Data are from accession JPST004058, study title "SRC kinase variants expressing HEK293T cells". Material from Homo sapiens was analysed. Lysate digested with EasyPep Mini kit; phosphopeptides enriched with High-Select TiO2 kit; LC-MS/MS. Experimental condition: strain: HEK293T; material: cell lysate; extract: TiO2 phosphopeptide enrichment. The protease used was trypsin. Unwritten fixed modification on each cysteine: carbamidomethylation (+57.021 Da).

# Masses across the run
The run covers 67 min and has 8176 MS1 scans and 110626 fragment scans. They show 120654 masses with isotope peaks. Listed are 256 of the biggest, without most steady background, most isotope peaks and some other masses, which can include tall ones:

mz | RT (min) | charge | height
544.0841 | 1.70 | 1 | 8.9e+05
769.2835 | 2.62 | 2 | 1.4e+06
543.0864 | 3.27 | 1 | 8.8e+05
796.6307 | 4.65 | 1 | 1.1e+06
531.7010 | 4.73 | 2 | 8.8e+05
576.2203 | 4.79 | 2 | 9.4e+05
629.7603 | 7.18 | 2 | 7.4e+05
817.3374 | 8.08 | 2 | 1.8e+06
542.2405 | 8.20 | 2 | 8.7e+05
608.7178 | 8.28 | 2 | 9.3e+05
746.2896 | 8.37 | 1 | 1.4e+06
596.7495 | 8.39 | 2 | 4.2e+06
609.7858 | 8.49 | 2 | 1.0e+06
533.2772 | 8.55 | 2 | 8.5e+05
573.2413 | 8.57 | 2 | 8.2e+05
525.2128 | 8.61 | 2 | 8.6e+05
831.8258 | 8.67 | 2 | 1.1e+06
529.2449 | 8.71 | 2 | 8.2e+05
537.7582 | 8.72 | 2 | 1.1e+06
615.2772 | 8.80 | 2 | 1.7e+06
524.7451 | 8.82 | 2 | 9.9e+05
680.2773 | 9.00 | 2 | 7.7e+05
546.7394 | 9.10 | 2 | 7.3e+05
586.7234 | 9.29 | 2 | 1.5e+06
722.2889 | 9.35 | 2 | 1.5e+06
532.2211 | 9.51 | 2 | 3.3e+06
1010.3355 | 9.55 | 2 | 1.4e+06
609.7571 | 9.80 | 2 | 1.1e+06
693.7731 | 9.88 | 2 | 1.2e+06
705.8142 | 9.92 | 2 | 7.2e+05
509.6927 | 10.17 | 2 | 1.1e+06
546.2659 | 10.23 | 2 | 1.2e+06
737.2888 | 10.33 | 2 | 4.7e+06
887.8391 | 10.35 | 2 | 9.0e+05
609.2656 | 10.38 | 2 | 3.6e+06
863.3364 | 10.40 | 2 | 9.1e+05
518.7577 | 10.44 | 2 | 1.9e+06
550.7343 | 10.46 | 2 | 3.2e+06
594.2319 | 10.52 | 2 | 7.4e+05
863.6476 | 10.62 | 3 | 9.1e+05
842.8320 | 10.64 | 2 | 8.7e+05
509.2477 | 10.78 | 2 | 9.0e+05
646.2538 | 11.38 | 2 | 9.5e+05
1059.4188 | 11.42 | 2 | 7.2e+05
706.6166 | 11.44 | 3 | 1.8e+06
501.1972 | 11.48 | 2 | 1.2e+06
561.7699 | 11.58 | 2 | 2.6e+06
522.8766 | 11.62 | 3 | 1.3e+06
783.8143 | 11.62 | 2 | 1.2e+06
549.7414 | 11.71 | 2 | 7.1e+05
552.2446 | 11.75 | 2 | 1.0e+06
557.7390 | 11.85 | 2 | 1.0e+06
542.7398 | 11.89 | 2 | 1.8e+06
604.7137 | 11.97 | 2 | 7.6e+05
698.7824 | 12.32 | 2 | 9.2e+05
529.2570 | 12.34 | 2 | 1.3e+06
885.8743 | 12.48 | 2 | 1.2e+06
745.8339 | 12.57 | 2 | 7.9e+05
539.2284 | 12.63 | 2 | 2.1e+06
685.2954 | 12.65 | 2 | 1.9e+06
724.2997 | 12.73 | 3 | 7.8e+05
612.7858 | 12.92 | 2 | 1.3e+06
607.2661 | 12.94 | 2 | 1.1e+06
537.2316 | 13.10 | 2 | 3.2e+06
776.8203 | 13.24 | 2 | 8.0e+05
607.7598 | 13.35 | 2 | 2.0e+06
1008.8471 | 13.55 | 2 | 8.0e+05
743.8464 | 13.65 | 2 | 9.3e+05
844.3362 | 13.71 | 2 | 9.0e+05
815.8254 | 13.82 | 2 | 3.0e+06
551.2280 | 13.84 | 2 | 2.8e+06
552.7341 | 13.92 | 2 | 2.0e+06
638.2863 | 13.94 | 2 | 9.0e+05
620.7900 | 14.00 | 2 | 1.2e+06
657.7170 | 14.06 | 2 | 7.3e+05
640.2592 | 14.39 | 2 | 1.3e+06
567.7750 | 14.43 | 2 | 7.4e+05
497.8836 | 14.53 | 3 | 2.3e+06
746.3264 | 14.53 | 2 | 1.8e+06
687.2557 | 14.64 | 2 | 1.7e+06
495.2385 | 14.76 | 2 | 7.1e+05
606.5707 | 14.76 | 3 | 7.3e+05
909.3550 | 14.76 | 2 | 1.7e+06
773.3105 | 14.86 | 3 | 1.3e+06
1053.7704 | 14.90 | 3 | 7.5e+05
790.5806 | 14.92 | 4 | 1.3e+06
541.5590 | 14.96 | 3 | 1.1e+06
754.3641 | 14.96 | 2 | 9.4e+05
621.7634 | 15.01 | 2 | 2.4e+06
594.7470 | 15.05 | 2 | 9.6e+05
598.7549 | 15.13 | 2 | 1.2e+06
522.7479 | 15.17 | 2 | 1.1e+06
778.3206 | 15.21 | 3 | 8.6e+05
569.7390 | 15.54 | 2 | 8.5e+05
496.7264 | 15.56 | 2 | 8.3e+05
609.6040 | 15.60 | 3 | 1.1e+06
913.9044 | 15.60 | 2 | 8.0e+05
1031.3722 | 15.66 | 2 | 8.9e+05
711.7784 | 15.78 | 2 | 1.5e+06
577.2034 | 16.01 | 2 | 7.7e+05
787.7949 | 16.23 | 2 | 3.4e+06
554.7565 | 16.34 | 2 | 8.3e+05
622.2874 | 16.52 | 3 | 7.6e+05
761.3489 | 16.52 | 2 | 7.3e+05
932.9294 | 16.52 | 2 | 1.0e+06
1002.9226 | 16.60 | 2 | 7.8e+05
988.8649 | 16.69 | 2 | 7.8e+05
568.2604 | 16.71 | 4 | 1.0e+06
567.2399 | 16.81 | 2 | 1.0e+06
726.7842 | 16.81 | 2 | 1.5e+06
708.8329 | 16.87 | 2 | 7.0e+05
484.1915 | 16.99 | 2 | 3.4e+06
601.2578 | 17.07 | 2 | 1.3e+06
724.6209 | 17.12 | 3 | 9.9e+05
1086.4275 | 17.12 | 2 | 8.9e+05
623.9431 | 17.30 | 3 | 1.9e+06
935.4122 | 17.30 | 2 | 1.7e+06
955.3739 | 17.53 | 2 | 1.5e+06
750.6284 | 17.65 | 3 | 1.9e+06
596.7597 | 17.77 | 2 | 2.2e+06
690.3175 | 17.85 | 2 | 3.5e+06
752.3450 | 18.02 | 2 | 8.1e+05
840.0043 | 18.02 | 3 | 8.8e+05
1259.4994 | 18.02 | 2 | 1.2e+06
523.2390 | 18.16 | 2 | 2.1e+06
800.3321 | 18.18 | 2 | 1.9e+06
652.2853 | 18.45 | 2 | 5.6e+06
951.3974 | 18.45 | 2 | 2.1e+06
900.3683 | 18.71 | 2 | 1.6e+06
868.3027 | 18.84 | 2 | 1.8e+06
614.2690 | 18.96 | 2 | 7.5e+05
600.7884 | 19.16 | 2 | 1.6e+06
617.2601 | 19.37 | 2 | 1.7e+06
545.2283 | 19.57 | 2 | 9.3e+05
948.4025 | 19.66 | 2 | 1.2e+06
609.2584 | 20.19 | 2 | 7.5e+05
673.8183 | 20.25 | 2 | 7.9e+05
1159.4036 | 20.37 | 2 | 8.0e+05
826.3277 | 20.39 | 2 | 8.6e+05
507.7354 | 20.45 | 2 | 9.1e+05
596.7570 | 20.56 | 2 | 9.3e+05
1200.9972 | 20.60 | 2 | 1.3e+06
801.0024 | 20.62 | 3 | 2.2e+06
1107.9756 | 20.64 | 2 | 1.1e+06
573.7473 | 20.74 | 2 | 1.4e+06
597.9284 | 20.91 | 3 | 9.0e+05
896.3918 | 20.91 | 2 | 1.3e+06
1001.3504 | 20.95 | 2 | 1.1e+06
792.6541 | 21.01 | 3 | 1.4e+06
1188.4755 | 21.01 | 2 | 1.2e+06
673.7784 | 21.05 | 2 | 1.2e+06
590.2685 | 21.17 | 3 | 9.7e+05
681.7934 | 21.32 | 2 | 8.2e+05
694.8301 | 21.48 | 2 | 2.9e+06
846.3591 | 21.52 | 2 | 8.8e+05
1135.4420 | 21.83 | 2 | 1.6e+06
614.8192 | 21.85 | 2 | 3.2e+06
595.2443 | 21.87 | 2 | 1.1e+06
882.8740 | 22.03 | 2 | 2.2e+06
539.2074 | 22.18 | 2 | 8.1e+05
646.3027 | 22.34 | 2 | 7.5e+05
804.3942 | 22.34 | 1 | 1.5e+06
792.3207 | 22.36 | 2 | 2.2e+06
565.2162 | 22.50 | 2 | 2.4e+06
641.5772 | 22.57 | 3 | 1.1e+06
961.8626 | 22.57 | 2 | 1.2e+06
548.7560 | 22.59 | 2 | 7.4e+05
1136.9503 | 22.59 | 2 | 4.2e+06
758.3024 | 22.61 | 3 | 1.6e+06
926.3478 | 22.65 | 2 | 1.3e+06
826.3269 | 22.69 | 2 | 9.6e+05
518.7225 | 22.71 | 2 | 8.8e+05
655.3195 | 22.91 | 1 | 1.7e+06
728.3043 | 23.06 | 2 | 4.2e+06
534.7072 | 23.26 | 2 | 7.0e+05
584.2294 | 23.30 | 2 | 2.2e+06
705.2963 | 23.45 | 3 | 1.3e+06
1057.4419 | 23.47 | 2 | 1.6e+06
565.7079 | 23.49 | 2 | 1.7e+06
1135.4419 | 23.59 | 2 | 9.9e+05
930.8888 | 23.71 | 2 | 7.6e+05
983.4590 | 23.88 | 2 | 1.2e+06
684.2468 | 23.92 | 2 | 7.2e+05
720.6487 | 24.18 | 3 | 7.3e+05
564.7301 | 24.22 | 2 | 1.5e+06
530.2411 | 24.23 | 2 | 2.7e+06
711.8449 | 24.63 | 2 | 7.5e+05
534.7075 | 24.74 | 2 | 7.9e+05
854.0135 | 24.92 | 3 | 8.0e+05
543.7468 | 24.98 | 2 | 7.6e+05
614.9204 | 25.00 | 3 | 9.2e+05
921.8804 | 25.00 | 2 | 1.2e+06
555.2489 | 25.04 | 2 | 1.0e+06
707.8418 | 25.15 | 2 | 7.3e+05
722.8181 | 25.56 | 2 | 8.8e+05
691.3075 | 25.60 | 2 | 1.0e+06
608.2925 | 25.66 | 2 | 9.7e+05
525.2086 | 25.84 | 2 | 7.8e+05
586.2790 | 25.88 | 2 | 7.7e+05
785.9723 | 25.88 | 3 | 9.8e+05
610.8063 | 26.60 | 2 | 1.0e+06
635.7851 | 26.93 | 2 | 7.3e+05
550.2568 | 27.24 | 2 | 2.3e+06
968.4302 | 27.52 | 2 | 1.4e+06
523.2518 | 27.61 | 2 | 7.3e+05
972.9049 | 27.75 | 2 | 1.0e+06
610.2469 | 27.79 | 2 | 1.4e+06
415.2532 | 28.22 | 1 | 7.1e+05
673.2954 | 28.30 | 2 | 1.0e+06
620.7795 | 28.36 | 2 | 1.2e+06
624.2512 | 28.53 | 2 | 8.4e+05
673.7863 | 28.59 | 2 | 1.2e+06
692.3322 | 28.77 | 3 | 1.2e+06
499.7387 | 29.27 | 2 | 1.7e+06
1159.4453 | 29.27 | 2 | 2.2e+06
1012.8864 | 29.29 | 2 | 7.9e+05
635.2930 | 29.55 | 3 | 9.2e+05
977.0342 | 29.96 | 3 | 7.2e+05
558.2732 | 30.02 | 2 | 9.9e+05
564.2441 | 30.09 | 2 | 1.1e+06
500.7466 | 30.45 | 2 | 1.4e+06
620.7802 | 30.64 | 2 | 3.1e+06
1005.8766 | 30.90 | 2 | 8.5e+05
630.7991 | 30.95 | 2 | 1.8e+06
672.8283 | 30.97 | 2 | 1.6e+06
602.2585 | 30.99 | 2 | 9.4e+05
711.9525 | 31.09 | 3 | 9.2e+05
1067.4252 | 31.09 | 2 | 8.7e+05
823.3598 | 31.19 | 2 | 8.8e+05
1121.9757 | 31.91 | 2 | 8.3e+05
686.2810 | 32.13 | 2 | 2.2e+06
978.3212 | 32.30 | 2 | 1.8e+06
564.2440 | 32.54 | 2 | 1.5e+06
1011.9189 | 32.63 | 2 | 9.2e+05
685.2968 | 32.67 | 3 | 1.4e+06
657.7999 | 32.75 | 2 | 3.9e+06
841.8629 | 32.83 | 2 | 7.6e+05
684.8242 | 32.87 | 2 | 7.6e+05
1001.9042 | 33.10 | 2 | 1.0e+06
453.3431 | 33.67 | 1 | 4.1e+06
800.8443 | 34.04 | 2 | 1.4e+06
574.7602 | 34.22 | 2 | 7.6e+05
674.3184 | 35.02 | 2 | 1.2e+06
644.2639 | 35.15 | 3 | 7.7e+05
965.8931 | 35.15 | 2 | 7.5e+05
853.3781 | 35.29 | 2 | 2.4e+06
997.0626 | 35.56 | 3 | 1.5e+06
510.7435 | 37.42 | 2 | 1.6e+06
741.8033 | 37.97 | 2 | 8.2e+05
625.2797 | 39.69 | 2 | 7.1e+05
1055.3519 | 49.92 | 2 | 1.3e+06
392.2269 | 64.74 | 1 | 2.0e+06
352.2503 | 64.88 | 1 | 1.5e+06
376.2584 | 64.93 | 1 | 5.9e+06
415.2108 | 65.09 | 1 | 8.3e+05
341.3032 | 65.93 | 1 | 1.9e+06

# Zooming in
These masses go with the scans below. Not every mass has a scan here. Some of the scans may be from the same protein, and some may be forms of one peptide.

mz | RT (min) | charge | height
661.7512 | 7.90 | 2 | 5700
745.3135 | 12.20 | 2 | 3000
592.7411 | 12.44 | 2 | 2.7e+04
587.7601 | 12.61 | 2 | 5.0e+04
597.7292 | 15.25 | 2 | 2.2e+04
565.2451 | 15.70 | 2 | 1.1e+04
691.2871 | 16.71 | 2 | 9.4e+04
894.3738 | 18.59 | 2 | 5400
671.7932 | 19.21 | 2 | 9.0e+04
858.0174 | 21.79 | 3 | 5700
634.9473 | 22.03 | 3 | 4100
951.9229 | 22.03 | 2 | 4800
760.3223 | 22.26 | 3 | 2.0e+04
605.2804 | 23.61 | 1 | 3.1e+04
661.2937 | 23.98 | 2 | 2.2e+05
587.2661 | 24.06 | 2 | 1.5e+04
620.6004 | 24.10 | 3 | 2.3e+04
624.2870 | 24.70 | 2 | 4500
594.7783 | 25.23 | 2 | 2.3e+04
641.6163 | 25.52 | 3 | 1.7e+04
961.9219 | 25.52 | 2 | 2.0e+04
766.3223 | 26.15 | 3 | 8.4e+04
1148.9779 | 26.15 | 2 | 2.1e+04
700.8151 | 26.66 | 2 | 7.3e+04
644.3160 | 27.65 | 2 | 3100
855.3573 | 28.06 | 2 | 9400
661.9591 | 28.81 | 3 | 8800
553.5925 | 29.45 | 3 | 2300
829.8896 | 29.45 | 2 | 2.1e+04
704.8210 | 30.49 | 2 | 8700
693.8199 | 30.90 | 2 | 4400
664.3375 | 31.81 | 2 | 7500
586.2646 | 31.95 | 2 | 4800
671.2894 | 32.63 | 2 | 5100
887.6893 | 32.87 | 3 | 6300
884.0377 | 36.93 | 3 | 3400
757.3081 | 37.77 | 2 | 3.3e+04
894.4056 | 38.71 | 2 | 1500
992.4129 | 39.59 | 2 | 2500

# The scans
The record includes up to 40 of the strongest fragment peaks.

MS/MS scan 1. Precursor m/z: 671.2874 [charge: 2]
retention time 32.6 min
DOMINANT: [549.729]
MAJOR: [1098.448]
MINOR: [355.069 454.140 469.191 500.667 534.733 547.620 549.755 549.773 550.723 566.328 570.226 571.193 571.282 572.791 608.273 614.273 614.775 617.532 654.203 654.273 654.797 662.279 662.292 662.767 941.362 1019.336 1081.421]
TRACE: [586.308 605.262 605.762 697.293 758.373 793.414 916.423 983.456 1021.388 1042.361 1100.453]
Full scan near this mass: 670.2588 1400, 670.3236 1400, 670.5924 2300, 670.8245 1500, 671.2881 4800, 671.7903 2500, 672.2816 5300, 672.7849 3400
Peptide: DKPY(ph)LYCFR
Estimated confidence: 0.85
Lower-ranked matches: DKPYLY(ph)CFR 0.05
Source protein: Lipopolysaccharide-responsive and beige-like anchor protein (LRBA, P50851) (or a close relative)
Labelled peaks, assuming the first:
549.729,y7^2
605.262,y8-NH3^2
605.762,y8-NH3^2+i
662.279,p-H2O^2
662.767,p-NH3^2
697.293,b5
758.373,y5
1081.421,y7-NH3
1098.448,y7

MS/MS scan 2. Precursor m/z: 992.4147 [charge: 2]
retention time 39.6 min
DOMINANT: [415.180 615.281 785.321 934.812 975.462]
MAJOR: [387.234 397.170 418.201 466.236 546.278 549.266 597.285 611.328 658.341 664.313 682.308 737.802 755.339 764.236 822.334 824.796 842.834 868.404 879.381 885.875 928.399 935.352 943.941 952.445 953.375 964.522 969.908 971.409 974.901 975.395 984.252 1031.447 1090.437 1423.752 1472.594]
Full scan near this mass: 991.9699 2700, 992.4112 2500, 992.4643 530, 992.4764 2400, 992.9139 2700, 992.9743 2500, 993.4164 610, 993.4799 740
Peptide: EGIDPTPY(ph)YWYTDQR
Estimated confidence: 0.90
Lower-ranked matches: EGIDPT(ph)PYYWYTDQR 0.10
Source protein: Asparagine--tRNA ligase, cytoplasmic (NARS1, O43776)
Labelled peaks, assuming the first:
397.170,b4-H2O
415.180,b4
418.201,y3
664.313,y5-H2O
682.308,y5
785.321,y11^2
842.834,y12^2
868.404,y6
935.352,b8-H2O
953.375,b8
1031.447,y7
1472.594,y10

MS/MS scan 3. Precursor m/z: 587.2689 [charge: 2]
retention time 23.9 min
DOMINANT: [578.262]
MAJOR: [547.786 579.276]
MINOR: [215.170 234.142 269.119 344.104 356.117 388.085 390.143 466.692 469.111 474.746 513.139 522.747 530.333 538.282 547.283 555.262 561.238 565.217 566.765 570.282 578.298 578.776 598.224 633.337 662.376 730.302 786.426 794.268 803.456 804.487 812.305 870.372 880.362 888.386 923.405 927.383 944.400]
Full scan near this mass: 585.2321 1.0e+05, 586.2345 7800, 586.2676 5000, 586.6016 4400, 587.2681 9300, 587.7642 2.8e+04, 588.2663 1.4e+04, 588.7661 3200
Peptide: ERDY(ph)LLER
Estimated confidence: 0.99
Lower-ranked matches: nothing close
Source protein: Protein furry homolog-like (FRYL, O94915)
Labelled peaks:
522.747,y7^2
530.333,y4
538.282,p-H3PO4^2
578.262,p-H2O^2
870.372,b6
888.386,y6

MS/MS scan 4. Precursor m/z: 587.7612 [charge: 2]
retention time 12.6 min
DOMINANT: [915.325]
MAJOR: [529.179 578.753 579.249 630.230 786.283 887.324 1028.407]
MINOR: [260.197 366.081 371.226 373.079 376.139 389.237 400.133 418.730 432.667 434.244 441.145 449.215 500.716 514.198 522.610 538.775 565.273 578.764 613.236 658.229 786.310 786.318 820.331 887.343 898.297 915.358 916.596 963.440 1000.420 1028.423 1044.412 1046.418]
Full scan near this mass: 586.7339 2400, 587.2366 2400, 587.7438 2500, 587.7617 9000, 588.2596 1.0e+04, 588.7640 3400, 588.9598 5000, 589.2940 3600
Peptide: RY(ph)EEQELK
Estimated confidence: 0.99
Lower-ranked matches: nothing close
Source protein: Zinc finger CCCH domain-containing protein 13 (ZC3H13, Q5T200)
Labelled peaks:
260.197,y2
371.226,y3-H2O
373.079,Y(ph)E internal
389.237,y3
400.133,b2
529.179,b3
538.775,p-H3PO4^2
578.753,p-H2O^2
579.249,p-NH3^2
630.230,a4
658.229,b4
786.283,b5
887.324,a6
898.297,b6-NH3
915.325,b6
1028.407,b7

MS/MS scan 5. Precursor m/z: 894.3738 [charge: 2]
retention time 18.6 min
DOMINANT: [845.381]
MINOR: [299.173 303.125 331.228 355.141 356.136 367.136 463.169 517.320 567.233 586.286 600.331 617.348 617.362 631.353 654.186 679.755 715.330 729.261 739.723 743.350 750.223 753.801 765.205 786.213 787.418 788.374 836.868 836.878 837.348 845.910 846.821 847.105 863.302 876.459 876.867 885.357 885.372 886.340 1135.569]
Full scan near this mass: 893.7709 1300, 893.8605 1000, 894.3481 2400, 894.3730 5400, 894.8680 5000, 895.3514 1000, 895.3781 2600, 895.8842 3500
Peptide: no peptide assigned

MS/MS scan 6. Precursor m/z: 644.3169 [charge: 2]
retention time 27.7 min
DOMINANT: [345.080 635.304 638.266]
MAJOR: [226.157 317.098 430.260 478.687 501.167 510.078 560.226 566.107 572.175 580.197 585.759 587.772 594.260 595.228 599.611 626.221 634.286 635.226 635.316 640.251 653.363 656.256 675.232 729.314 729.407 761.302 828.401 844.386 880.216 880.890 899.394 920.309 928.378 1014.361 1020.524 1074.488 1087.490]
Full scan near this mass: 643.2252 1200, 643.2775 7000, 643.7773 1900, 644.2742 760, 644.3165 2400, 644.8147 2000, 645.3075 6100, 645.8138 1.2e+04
Peptide: LT(ph)YTAEVSVPK
Estimated confidence: 0.55
Lower-ranked matches: LTY(ph)TAEVSVPK 0.15; LTYT(ph)AEVSVPK 0.15
Source protein: Leukotriene A-4 hydrolase (LTA4H, P09960)
Labelled peaks, assuming the first:
226.157,y2-H2O
430.260,y4
587.772,y10^2
635.316,p-H2O^2
729.407,y7

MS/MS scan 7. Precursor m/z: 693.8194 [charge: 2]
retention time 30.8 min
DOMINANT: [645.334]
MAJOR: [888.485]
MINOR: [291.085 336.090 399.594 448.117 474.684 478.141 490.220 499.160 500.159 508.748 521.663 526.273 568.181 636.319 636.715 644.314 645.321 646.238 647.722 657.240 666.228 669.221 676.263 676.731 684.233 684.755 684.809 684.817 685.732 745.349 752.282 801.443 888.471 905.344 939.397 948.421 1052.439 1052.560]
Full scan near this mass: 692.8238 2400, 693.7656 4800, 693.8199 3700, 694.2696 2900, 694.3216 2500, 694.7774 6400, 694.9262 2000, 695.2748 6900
Peptide: SPAY(ph)SVSTIEPR
Estimated confidence: 0.35
Lower-ranked matches: S(ph)PAYSVSTIEPR 0.25
Source protein: SLIT and NTRK-like protein 5 (SLITRK5, O94991), if the peptide is right
Labelled peaks, assuming the first:
499.160,b4
568.181,b5-H2O
684.817,p-H2O^2
801.443,y7
888.485,y8

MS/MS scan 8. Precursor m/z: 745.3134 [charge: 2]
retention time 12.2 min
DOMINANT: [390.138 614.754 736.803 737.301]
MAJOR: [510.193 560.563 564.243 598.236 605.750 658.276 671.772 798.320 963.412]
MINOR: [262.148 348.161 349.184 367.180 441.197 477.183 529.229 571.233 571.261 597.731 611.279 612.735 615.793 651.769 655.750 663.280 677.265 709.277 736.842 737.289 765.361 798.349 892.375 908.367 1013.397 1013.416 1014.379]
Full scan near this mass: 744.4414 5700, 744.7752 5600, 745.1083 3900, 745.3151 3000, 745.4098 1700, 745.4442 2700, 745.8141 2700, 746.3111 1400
Peptide: FNSQSQAEAHY(ph)K
Estimated confidence: 0.99
Lower-ranked matches: nothing close
Source protein: Zinc finger protein 385A (ZNF385A, Q96PM9)
Labelled peaks:
390.138,y2
564.243,b5
571.233,y9^2
598.236,y4
605.750,y10-H2O^2
614.754,y10^2
671.772,y11^2
709.277,y5-H2O
736.803,p-NH3^2
737.301,p-NH3^2+i
798.320,y6
892.375,b8
908.367,y7-H2O
963.412,b9
1013.416,y8

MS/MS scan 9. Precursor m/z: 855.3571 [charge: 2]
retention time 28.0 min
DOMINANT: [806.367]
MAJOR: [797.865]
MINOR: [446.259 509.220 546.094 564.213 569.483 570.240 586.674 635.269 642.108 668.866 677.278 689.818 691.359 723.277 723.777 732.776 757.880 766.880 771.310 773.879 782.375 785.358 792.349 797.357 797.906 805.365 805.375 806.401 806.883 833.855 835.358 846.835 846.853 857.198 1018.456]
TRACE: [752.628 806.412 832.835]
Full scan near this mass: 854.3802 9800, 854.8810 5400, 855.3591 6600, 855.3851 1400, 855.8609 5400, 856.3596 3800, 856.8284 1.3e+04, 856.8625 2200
Peptide: DLESTS(ph)RDS(ph)LALDK
Estimated confidence: 0.15
Lower-ranked matches: DLES(ph)TSRDS(ph)LALDK 0.15; DLES(ph)TS(ph)RDSLALDK 0.10; DLEST(ph)S(ph)RDSLALDK 0.05
Source protein: Zinc finger CCCH domain-containing protein 13 (ZC3H13, Q5T200), if the peptide is right
Labelled peaks, assuming the first:
446.259,y4
732.776,y12-NH3^2
806.367,p-H3PO4^2
846.835,p-NH3^2

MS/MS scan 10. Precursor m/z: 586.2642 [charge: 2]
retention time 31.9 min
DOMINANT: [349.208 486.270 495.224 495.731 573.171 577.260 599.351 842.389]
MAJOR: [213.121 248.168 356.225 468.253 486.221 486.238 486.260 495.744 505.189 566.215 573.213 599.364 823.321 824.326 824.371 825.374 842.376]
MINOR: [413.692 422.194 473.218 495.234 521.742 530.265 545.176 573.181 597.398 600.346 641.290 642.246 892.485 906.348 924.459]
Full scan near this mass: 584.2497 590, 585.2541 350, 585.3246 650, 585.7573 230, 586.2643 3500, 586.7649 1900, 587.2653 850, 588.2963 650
Peptide: (pyro)-QAFY(ph)LHTTK
Estimated confidence: 0.99
Lower-ranked matches: nothing close
Source protein: Metastasis-associated protein MTA1 (MTA1, Q13330)
Labelled peaks:
349.208,y3
468.253,y4-H2O
486.221,y7-H2O^2
486.270,y4
495.224,y7^2
521.742,y8-H2O^2
545.176,a4
573.171,b4
577.260,p-H2O^2
599.351,y5
823.321,b6
824.371,y6-H2O
842.376,y6
906.348,b7-H2O

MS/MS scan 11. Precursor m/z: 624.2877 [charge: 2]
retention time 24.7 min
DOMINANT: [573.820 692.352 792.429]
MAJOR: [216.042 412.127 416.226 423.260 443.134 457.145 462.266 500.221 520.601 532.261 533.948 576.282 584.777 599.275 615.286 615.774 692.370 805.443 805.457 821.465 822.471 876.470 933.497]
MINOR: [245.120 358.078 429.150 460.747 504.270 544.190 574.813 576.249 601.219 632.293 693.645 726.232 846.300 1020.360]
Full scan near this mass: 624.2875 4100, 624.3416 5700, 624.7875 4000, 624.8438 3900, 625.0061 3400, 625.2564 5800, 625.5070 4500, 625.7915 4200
Peptide: AY(ph)GALTESVTR
Estimated confidence: 0.99
Lower-ranked matches: nothing close
Source protein: Mitogen-activated protein kinase kinase kinase 3 (MAP3K3, Q99759)
Labelled peaks:
216.042,imm(Y(ph))
443.134,b4
462.266,y4
615.286,p-H2O^2
615.774,p-NH3^2
692.352,y6
805.443,y7
876.470,y8
933.497,y9

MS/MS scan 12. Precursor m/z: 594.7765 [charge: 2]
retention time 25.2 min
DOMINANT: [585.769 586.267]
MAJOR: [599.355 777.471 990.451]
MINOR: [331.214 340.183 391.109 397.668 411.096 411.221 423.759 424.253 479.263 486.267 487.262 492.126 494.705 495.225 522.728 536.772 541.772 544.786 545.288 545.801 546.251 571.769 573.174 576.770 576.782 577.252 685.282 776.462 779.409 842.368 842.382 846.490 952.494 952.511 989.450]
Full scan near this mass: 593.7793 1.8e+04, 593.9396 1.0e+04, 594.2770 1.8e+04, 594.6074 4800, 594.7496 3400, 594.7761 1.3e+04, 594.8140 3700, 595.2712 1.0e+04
Compared with scan 10, this peptide measures about 17.02 Da heavier. The peaks in common include scan 10's y4, y5, y6 and y7^2.
Peptide: QAFY(ph)LHTTK
Estimated confidence: 0.99
Lower-ranked matches: nothing close
Source protein: Metastasis-associated protein MTA1 (MTA1, Q13330)
Labelled peaks:
391.109,FY(ph) internal
486.267,y4
495.225,y7^2
573.174,b4-NH3
585.769,p-H2O^2
586.267,p-NH3^2
599.355,y5
842.382,y6
989.450,y7

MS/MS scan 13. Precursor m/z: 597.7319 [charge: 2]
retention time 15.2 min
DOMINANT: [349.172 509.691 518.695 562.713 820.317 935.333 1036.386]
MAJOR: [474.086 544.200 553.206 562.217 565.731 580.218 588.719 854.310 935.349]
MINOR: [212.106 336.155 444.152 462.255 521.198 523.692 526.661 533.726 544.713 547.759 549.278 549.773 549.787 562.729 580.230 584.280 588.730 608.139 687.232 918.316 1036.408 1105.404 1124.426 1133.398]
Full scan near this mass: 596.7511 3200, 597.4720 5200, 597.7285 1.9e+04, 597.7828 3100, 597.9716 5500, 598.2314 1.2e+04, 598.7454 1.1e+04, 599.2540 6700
Peptide: ASTDY(ph)DLSDK
Estimated confidence: 0.99
Lower-ranked matches: nothing close
Source protein: Large ribosomal subunit protein uL3 (RPL3, P39023)
Labelled peaks:
349.172,y3
462.255,y4
509.691,y8-H2O^2
518.695,y8^2
553.206,y9-H2O^2
562.217,y9^2
588.730,p-H2O^2
820.317,y6
918.316,y7-NH3
935.333,y7
1036.386,y8
1105.404,y9-H2O

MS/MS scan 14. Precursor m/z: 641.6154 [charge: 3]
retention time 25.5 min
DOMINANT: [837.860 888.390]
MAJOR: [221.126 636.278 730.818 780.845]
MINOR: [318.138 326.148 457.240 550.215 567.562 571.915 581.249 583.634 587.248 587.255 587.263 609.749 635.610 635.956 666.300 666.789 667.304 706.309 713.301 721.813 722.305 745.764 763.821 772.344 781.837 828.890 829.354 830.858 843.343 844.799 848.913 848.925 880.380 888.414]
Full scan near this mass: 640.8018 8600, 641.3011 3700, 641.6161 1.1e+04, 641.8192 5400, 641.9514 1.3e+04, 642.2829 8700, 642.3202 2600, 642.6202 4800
Peptide: FTNTQITEHY(ph)STCIK
Estimated confidence: 0.85
Lower-ranked matches: nothing close
Source protein: Condensin complex subunit 2 (NCAPH, Q15003)
Labelled peaks:
221.126,a2
457.240,NTQI internal
550.215,y8-H2O^2
609.749,y9^2
635.610,p-H2O^3
721.813,y11-NH3^2
780.845,y12^2
829.354,y13-NH3^2
837.860,y13^2
888.390,y14^2

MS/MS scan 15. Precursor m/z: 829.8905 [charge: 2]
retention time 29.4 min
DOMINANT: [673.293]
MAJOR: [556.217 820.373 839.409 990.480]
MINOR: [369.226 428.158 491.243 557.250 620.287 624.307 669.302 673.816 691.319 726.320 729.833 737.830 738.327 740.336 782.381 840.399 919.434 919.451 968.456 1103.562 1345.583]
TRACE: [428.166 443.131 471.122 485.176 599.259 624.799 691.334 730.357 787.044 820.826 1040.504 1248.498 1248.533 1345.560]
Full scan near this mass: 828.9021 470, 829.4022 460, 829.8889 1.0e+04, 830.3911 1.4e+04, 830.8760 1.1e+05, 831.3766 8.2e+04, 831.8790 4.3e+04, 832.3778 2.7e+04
Peptide: IAY(ph)QLAVEAESEQK
Estimated confidence: 0.99
Lower-ranked matches: nothing close
Source protein: Coatomer subunit beta' (COPB2, P35606)
Labelled peaks:
428.158,b3
443.131,AY(ph)Q internal
485.176,Y(ph)QL internal
491.243,y4
556.217,b4
620.287,y5
669.302,b5
691.319,y6
737.830,y12^2
738.327,y12^2+i
740.336,b6
820.373,y7
839.409,b7
919.434,y8
968.456,b8
990.480,y9
1103.562,y10

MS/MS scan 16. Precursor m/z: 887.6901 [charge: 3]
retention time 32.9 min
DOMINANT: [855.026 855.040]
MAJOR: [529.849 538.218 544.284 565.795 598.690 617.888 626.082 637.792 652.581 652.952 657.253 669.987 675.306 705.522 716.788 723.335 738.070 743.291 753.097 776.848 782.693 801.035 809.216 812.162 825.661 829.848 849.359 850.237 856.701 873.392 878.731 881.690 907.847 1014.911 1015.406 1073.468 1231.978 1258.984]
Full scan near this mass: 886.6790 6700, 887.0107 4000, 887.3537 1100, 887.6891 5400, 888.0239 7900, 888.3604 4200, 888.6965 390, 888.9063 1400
Peptide: PTGDFDSKPS(ph)WADQVEEEGEDDK
Estimated confidence: 0.35
Lower-ranked matches: PTGDFDS(ph)KPSWADQVEEEGEDDK 0.25
Source protein: Eukaryotic translation initiation factor 3 subunit G (EIF3G, O75821), if the peptide is right
Labelled peaks, assuming the first:
855.026,p-H3PO4^3
881.690,p-H2O^3
1014.911,y17^2
1015.406,y17^2+i
1231.978,y21^2

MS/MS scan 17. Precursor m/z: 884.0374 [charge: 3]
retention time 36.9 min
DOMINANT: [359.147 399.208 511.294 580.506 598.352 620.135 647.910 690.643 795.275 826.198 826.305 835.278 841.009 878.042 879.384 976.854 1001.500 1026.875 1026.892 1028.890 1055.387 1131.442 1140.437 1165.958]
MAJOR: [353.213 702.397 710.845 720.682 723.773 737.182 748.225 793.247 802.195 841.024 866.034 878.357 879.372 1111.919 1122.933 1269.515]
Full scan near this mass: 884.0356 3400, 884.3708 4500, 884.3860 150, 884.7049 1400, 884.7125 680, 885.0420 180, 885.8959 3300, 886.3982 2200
Peptide: IGSLGLGTGEDDDY(ph)VDDFNSTSHR
Estimated confidence: 0.55
Lower-ranked matches: nothing close
Source protein: Centrosomal protein 43 (CEP43, O95684), if the peptide is right
Labelled peaks:
353.213,b4-H2O
399.208,y3
598.352,b7
878.042,p-H2O^3
878.357,p-NH3^3
1026.875,y17^2
1055.387,y18^2
1111.919,y19^2
1131.442,y20-H2O^2
1140.437,y20^2

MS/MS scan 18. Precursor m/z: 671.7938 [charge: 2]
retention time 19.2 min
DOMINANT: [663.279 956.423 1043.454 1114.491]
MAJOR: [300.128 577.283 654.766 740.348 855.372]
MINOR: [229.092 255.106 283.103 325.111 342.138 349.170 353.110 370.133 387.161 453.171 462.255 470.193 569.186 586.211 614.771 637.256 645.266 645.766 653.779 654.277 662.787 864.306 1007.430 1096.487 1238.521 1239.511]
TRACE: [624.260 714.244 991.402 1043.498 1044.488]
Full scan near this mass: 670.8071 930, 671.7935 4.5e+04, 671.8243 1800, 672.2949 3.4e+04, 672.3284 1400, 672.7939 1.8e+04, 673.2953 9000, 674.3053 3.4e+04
Peptide: NNASTDYDLSDK
Estimated confidence: 0.99
Lower-ranked matches: nothing close
Source protein: Large ribosomal subunit protein uL3 (RPL3, P39023)
Labelled peaks:
229.092,b2
283.103,b3-NH3
300.128,b3
349.170,y3
370.133,b4-NH3
387.161,b4
462.255,y4
470.193,b5-H2O
577.283,y5
586.211,b6-NH3
614.771,y11^2
662.787,p-H2O^2
663.279,p-NH3^2
740.348,y6
855.372,y7
864.306,b8-NH3
956.423,y8
1043.454,y9
1096.487,y10-H2O
1114.491,y10

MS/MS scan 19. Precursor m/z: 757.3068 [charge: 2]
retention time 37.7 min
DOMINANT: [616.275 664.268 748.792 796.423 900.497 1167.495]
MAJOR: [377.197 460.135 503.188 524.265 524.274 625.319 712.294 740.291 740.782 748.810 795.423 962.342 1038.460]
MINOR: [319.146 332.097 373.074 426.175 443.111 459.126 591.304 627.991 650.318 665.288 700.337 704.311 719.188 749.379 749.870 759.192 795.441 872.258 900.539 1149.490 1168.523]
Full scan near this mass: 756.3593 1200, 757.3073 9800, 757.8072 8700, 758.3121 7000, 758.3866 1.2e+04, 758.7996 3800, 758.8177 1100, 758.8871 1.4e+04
Peptide: WCEY(ph)GLTFTEK
Estimated confidence: 0.99
Lower-ranked matches: nothing close
Source protein: Non-selective voltage-gated ion channel VDAC2 (VDAC2, P45880)
Labelled peaks:
524.274,y4
625.319,y5
664.268,y10^2
719.188,b4
748.792,p-NH3^2
795.423,y7
1038.460,y8
1149.490,y9-H2O
1167.495,y9

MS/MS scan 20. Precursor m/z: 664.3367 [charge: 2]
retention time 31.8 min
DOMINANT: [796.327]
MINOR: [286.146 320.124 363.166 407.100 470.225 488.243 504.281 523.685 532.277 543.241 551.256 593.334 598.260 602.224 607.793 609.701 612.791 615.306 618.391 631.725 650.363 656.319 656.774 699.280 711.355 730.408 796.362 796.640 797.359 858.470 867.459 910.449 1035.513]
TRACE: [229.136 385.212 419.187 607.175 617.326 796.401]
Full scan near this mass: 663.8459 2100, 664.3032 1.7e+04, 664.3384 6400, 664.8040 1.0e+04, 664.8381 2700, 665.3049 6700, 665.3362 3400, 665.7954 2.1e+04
Peptide: LLY(ph)QIAQAEAK
Estimated confidence: 0.90
Lower-ranked matches: nothing close
Source protein: Protein Jumonji (JARID2, Q92833)
Labelled peaks:
551.256,y9^2
598.260,b4
607.793,y10^2
617.326,y6
711.355,b5
730.408,y7
858.470,y8
910.449,b7

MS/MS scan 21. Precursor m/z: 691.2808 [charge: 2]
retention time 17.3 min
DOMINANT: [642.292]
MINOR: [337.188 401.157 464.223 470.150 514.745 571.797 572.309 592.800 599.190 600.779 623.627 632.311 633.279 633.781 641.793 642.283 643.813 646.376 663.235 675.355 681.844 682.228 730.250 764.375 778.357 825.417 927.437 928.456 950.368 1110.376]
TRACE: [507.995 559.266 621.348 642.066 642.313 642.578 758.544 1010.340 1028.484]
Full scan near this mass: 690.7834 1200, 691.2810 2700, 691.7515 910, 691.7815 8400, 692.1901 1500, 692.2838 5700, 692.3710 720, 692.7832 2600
Peptide: S(ph)GETDHQQFPR
Estimated confidence: 0.90
Lower-ranked matches: nothing close
Source protein: Ankyrin repeat domain-containing protein 26 (ANKRD26, Q9UPS8)
Labelled peaks:
464.223,y7^2
514.745,y8^2
642.292,p-H3PO4^2
675.355,y5
927.437,y7
1028.484,y8
1110.376,b9

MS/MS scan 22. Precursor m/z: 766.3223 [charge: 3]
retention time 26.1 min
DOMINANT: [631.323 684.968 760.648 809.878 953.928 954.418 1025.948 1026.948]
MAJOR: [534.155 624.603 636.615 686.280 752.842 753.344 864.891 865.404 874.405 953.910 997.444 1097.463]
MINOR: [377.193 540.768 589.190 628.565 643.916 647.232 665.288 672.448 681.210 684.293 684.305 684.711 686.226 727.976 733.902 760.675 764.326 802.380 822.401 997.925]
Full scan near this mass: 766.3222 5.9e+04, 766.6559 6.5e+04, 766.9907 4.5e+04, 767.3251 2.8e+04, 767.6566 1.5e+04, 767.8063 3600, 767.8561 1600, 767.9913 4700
Peptide: DMGSCEIY(ph)PQTIQHNPNGR
Estimated confidence: 0.90
Lower-ranked matches: nothing close
Source protein: Coatomer subunit beta' (COPB2, P35606)
Labelled peaks:
631.323,y11^2
684.305,y17^3
752.842,y12^2
753.344,y12^2+i
760.648,p-NH3^3
822.401,y7
864.891,y14-H2O^2
865.404,y14-NH3^2
953.910,y15^2
997.444,y16^2
1025.948,y17^2

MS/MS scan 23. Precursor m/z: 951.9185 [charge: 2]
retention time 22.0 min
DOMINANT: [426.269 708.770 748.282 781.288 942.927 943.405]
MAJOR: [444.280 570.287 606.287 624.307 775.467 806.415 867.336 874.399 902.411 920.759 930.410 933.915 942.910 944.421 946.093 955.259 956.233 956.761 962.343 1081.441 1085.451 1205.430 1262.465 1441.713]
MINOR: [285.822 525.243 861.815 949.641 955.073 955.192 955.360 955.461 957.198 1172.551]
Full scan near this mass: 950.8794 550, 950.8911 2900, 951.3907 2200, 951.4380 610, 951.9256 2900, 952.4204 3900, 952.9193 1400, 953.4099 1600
Peptide: HATNTVY(ph)ETTCTPISK
Estimated confidence: 0.90
Lower-ranked matches: nothing close
Source protein: 1-phosphatidylinositol 4,5-bisphosphate phosphodiesterase eta-1 (PLCH1, Q4KWH8)
Labelled peaks:
426.269,y4-H2O
444.280,y4
525.243,b5
624.307,b6
867.336,b7
942.910,p-H2O^2
943.405,p-NH3^2

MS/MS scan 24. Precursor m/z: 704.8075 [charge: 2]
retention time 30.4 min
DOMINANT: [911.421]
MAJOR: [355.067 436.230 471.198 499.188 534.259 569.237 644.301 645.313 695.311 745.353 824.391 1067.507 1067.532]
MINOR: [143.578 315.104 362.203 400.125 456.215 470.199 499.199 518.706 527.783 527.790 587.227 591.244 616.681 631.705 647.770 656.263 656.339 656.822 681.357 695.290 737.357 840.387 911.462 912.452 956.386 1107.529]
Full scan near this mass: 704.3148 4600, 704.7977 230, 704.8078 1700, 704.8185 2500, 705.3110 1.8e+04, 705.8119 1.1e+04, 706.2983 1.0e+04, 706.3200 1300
Peptide: (pyro)-QY(ph)PLVTPNEER
Estimated confidence: 0.90
Lower-ranked matches: nothing close
Source protein: Coatomer subunit beta' (COPB2, P35606)
Labelled peaks:
355.067,b2
527.783,y9^2
644.301,y5
745.353,y6

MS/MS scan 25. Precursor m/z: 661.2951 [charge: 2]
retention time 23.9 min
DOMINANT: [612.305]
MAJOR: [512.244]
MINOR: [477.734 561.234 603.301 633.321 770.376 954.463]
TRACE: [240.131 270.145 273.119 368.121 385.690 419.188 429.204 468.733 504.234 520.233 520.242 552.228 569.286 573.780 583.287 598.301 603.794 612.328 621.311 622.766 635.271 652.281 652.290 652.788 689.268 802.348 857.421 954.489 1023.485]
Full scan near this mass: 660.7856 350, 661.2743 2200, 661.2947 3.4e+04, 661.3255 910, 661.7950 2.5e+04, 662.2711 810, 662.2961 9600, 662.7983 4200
Peptide: SLS(ph)PSHLTEDR
Estimated confidence: 0.99
Lower-ranked matches: nothing close
Source protein: Zinc finger CCCH domain-containing protein 13 (ZC3H13, Q5T200)
Labelled peaks:
270.145,b3-H3PO4
273.119,y2-NH3
368.121,b3
385.690,y6^2
419.188,y3
429.204,y7^2
468.733,y8-H2O^2
477.734,y8^2
512.244,y9-H3PO4^2
520.233,y4
552.228,y9-H2O^2
561.234,y9^2
612.305,p-H3PO4^2
633.321,y5
652.290,p-H2O^2
652.788,p-NH3^2
689.268,b6
770.376,y6
802.348,b7
857.421,y7
954.463,y8
1023.485,y9-H3PO4

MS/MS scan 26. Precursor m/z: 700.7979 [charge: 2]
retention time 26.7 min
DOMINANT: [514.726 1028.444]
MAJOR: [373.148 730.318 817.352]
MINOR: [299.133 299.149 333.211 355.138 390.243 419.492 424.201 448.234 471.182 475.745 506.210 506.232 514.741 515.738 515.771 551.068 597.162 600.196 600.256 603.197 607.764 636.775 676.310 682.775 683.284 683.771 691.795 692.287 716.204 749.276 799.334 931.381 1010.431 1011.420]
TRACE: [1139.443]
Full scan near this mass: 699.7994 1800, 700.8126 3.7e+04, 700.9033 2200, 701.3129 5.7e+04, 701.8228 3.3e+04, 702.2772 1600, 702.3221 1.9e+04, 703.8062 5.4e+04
Peptide: EGWPNSPY(ph)GVSK
Estimated confidence: 0.99
Lower-ranked matches: nothing close
Source protein: Carbonyl reductase [NADPH] 3 (CBR3, O75828)
Labelled peaks:
299.133,PNS internal
333.211,y3
355.138,b3-H2O
373.148,b3
506.210,y9-NH3^2
514.726,y9^2
607.764,y10^2
691.795,p-H2O^2
692.287,p-NH3^2
730.318,y6
799.334,y7-H2O
817.352,y7
931.381,y8
1010.431,y9-H2O
1011.420,y9-NH3
1028.444,y9

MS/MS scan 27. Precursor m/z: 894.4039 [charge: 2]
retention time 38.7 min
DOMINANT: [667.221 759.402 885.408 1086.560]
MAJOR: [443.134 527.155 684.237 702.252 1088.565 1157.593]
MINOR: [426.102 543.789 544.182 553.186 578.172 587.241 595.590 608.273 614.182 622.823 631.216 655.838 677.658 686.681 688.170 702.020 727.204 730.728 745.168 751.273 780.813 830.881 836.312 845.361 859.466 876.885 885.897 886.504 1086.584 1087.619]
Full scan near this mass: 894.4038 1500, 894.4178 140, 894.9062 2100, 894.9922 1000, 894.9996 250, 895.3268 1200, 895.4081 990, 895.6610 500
Peptide: QAY(ph)TSAPMVDNELLR
Estimated confidence: 0.90
Lower-ranked matches: nothing close
Source protein: Zinc finger CCCH domain-containing protein 13 (ZC3H13, Q5T200)
Labelled peaks:
426.102,b3-NH3
443.134,b3
527.155,b4-NH3
543.789,y9^2
544.182,b4
614.182,b5-NH3
622.823,y11^2
631.216,b5
684.237,b6-H2O
702.252,b6
759.402,y6
885.408,p-H2O^2
885.897,p-NH3^2
1086.560,y9
1157.593,y10

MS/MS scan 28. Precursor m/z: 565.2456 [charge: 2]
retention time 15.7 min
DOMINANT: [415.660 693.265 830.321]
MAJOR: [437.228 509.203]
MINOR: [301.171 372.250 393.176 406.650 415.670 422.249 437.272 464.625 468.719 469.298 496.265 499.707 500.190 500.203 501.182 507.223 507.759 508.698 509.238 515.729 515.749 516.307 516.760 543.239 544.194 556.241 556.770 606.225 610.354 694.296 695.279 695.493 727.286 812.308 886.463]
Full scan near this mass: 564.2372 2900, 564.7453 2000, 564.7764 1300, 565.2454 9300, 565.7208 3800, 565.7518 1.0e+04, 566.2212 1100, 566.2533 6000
Peptide: IWHSSTY(ph)R
Estimated confidence: 0.99
Lower-ranked matches: nothing close
Source protein: Coatomer subunit beta' (COPB2, P35606)
Labelled peaks:
415.660,y6^2
437.228,b3
499.707,y7-H2O^2
500.190,y7-NH3^2
501.182,y3-H2O
508.698,y7^2
556.241,p-H2O^2
606.225,y4
693.265,y5
812.308,y6-H2O
830.321,y6

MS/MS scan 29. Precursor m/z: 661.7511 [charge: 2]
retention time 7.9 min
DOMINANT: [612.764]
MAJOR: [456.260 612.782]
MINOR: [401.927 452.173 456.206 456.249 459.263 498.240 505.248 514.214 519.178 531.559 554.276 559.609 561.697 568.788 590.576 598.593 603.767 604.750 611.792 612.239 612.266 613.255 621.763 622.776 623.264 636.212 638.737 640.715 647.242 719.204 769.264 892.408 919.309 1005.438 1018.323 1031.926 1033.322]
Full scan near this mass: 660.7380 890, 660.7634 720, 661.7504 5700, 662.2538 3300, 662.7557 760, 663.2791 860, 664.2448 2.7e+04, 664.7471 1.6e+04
Peptide: Y(ph)RNEGS(ph)PSPR
Estimated confidence: 0.60
Lower-ranked matches: nothing close
Source protein: Zinc finger CCCH domain-containing protein 13 (ZC3H13, Q5T200), if the peptide is right
Labelled peaks:
456.260,y4
612.764,p-H3PO4^2
623.264,y5
769.264,b6-H3PO4
1033.322,b8-H2O

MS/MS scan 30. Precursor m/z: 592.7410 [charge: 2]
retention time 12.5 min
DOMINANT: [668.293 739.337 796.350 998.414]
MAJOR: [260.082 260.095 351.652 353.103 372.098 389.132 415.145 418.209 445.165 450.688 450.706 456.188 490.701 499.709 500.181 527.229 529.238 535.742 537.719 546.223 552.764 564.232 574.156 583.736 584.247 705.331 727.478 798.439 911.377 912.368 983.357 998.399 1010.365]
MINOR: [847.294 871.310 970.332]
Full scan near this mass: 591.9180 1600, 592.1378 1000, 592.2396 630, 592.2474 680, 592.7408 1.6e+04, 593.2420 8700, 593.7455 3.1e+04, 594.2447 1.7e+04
Peptide: GESDGAY(ph)IHR
Estimated confidence: 0.99
Lower-ranked matches: nothing close
Source protein: Coiled-coil domain-containing protein 137 (CCDC137, Q6PK04)
Labelled peaks:
372.098,GAY(ph) internal
389.132,b4
456.188,y7^2
490.701,y8-H2O^2
499.709,y8^2
564.232,y9^2
583.736,p-H2O^2
668.293,y4
739.337,y5
796.350,y6
911.377,y7
998.414,y8
1010.365,b9

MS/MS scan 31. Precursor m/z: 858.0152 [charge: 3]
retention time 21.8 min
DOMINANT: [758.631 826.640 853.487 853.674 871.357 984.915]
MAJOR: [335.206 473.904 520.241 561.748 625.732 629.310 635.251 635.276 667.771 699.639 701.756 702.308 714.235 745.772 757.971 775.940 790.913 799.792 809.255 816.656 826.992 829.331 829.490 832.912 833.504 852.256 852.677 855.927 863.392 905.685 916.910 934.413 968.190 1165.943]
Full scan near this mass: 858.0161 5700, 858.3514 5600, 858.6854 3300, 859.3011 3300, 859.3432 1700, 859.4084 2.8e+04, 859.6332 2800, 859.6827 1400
Peptide: IQNTDDNDKY(ph)DMSFNQNSASGK
Estimated confidence: 0.50
Lower-ranked matches: nothing close
Source protein: Isoform 3 of Zinc finger protein 655 (ZNF655, Q8N720-3) (or a close relative), if the peptide is right
Labelled peaks:
520.241,y10^2
635.251,b10-H2O^2
701.756,b11^2
1165.943,y20^2

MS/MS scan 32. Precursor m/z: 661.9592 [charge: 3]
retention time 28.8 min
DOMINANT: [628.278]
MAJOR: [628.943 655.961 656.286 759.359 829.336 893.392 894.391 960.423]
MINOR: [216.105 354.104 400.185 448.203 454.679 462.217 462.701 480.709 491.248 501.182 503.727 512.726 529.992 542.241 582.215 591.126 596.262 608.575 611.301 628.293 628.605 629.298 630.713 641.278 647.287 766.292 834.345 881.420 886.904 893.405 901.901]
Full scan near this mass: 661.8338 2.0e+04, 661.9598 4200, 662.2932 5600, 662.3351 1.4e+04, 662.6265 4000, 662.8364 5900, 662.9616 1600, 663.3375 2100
Peptide: TPTY(ph)REPVSDY(ph)QVLR
Estimated confidence: 0.50
Lower-ranked matches: T(ph)PTYREPVSDY(ph)QVLR 0.05
Source protein: Transcription initiation factor TFIID subunit 8 (TAF8, Q7Z7C8), if the peptide is right
Labelled peaks, assuming the first:
454.679,b7-NH3^2
480.709,y7^2
501.182,TY(ph)R internal
503.727,b8-H2O^2
512.726,b8^2
628.278,y14^3
629.298,p-H3PO4^3
655.961,p-H2O^3
656.286,p-NH3^3
834.345,y12-NH3^2
893.392,y13^2
960.423,y7

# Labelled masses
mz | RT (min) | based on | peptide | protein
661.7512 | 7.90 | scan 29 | Y(ph)RNEGS(ph)PSPR (uncertain) | ZC3H13, if the peptide is right
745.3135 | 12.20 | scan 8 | FNSQSQAEAHY(ph)K | ZNF385A
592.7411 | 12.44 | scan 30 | GESDGAY(ph)IHR | CCDC137
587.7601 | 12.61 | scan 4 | RY(ph)EEQELK | ZC3H13
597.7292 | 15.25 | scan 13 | ASTDY(ph)DLSDK | RPL3
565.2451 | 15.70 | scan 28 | IWHSSTY(ph)R | COPB2
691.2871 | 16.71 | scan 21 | S(ph)GETDHQQFPR | ANKRD26
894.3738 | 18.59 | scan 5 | unknown | -
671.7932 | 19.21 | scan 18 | NNASTDYDLSDK | RPL3
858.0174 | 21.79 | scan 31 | IQNTDDNDKY(ph)DMSFNQNSASGK (uncertain) | ZNF655 (or a close relative), if the peptide is right
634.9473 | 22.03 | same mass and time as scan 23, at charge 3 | HATNTVY(ph)ETTCTPISK | PLCH1
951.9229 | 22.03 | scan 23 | HATNTVY(ph)ETTCTPISK | PLCH1
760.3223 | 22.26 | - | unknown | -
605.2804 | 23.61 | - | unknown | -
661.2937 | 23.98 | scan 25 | SLS(ph)PSHLTEDR | ZC3H13
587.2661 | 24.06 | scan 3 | ERDY(ph)LLER | FRYL
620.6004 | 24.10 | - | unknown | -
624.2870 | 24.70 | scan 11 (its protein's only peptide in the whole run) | AY(ph)GALTESVTR | MAP3K3 (rests on one peptide)
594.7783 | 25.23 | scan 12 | QAFY(ph)LHTTK | MTA1
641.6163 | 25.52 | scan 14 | FTNTQITEHY(ph)STCIK | NCAPH
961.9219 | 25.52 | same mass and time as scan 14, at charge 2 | FTNTQITEHY(ph)STCIK | NCAPH
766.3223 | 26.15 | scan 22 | DMGSCEIY(ph)PQTIQHNPNGR | COPB2
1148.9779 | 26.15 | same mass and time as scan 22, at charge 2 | DMGSCEIY(ph)PQTIQHNPNGR | COPB2
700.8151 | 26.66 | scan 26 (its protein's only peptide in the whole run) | EGWPNSPY(ph)GVSK | CBR3 (rests on one peptide)
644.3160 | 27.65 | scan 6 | LT(ph)YTAEVSVPK (site uncertain) | LTA4H
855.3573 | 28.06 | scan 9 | DLESTS(ph)RDS(ph)LALDK (only a guess) | ZC3H13, if the peptide is right
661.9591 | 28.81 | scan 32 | TPTY(ph)REPVSDY(ph)QVLR (uncertain) | TAF8, if the peptide is right
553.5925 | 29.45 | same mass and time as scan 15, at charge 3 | IAY(ph)QLAVEAESEQK | COPB2
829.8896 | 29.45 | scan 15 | IAY(ph)QLAVEAESEQK | COPB2
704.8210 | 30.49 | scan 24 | (pyro)-QY(ph)PLVTPNEER | COPB2
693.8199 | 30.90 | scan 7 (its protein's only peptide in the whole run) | SPAY(ph)SVSTIEPR (only a guess) | SLITRK5, if the peptide is right (rests on one peptide)
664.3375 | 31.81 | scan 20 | LLY(ph)QIAQAEAK | JARID2
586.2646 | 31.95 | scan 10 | (pyro)-QAFY(ph)LHTTK | MTA1
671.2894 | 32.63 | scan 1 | DKPY(ph)LYCFR (site uncertain) | LRBA (or a close relative)
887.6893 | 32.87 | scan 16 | PTGDFDSKPS(ph)WADQVEEEGEDDK (only a guess) | EIF3G, if the peptide is right
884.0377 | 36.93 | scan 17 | IGSLGLGTGEDDDY(ph)VDDFNSTSHR (uncertain) | CEP43, if the peptide is right
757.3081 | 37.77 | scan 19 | WCEY(ph)GLTFTEK | VDAC2
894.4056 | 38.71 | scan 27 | QAY(ph)TSAPMVDNELLR | ZC3H13
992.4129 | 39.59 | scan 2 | EGIDPTPY(ph)YWYTDQR (site uncertain) | NARS1

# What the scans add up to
- Scans 4, 25 and 27: 3 peptides of Zinc finger CCCH domain-containing protein 13 (ZC3H13, Q5T200). These scans cover residues 875-885, 904-911 and 1617-1631 of its 1668 residues. Scans 9 and 29 may belong here too.
- Scans 13 and 18: 2 peptides of Large ribosomal subunit protein uL3 (RPL3, P39023). These scans cover residues 301-312 of its 403 residues.
- Scans 15, 22, 24 and 28: 4 peptides of Coatomer subunit beta' (COPB2, P35606). These scans cover residues 255-262, 347-365, 656-669 and 823-833 of its 906 residues.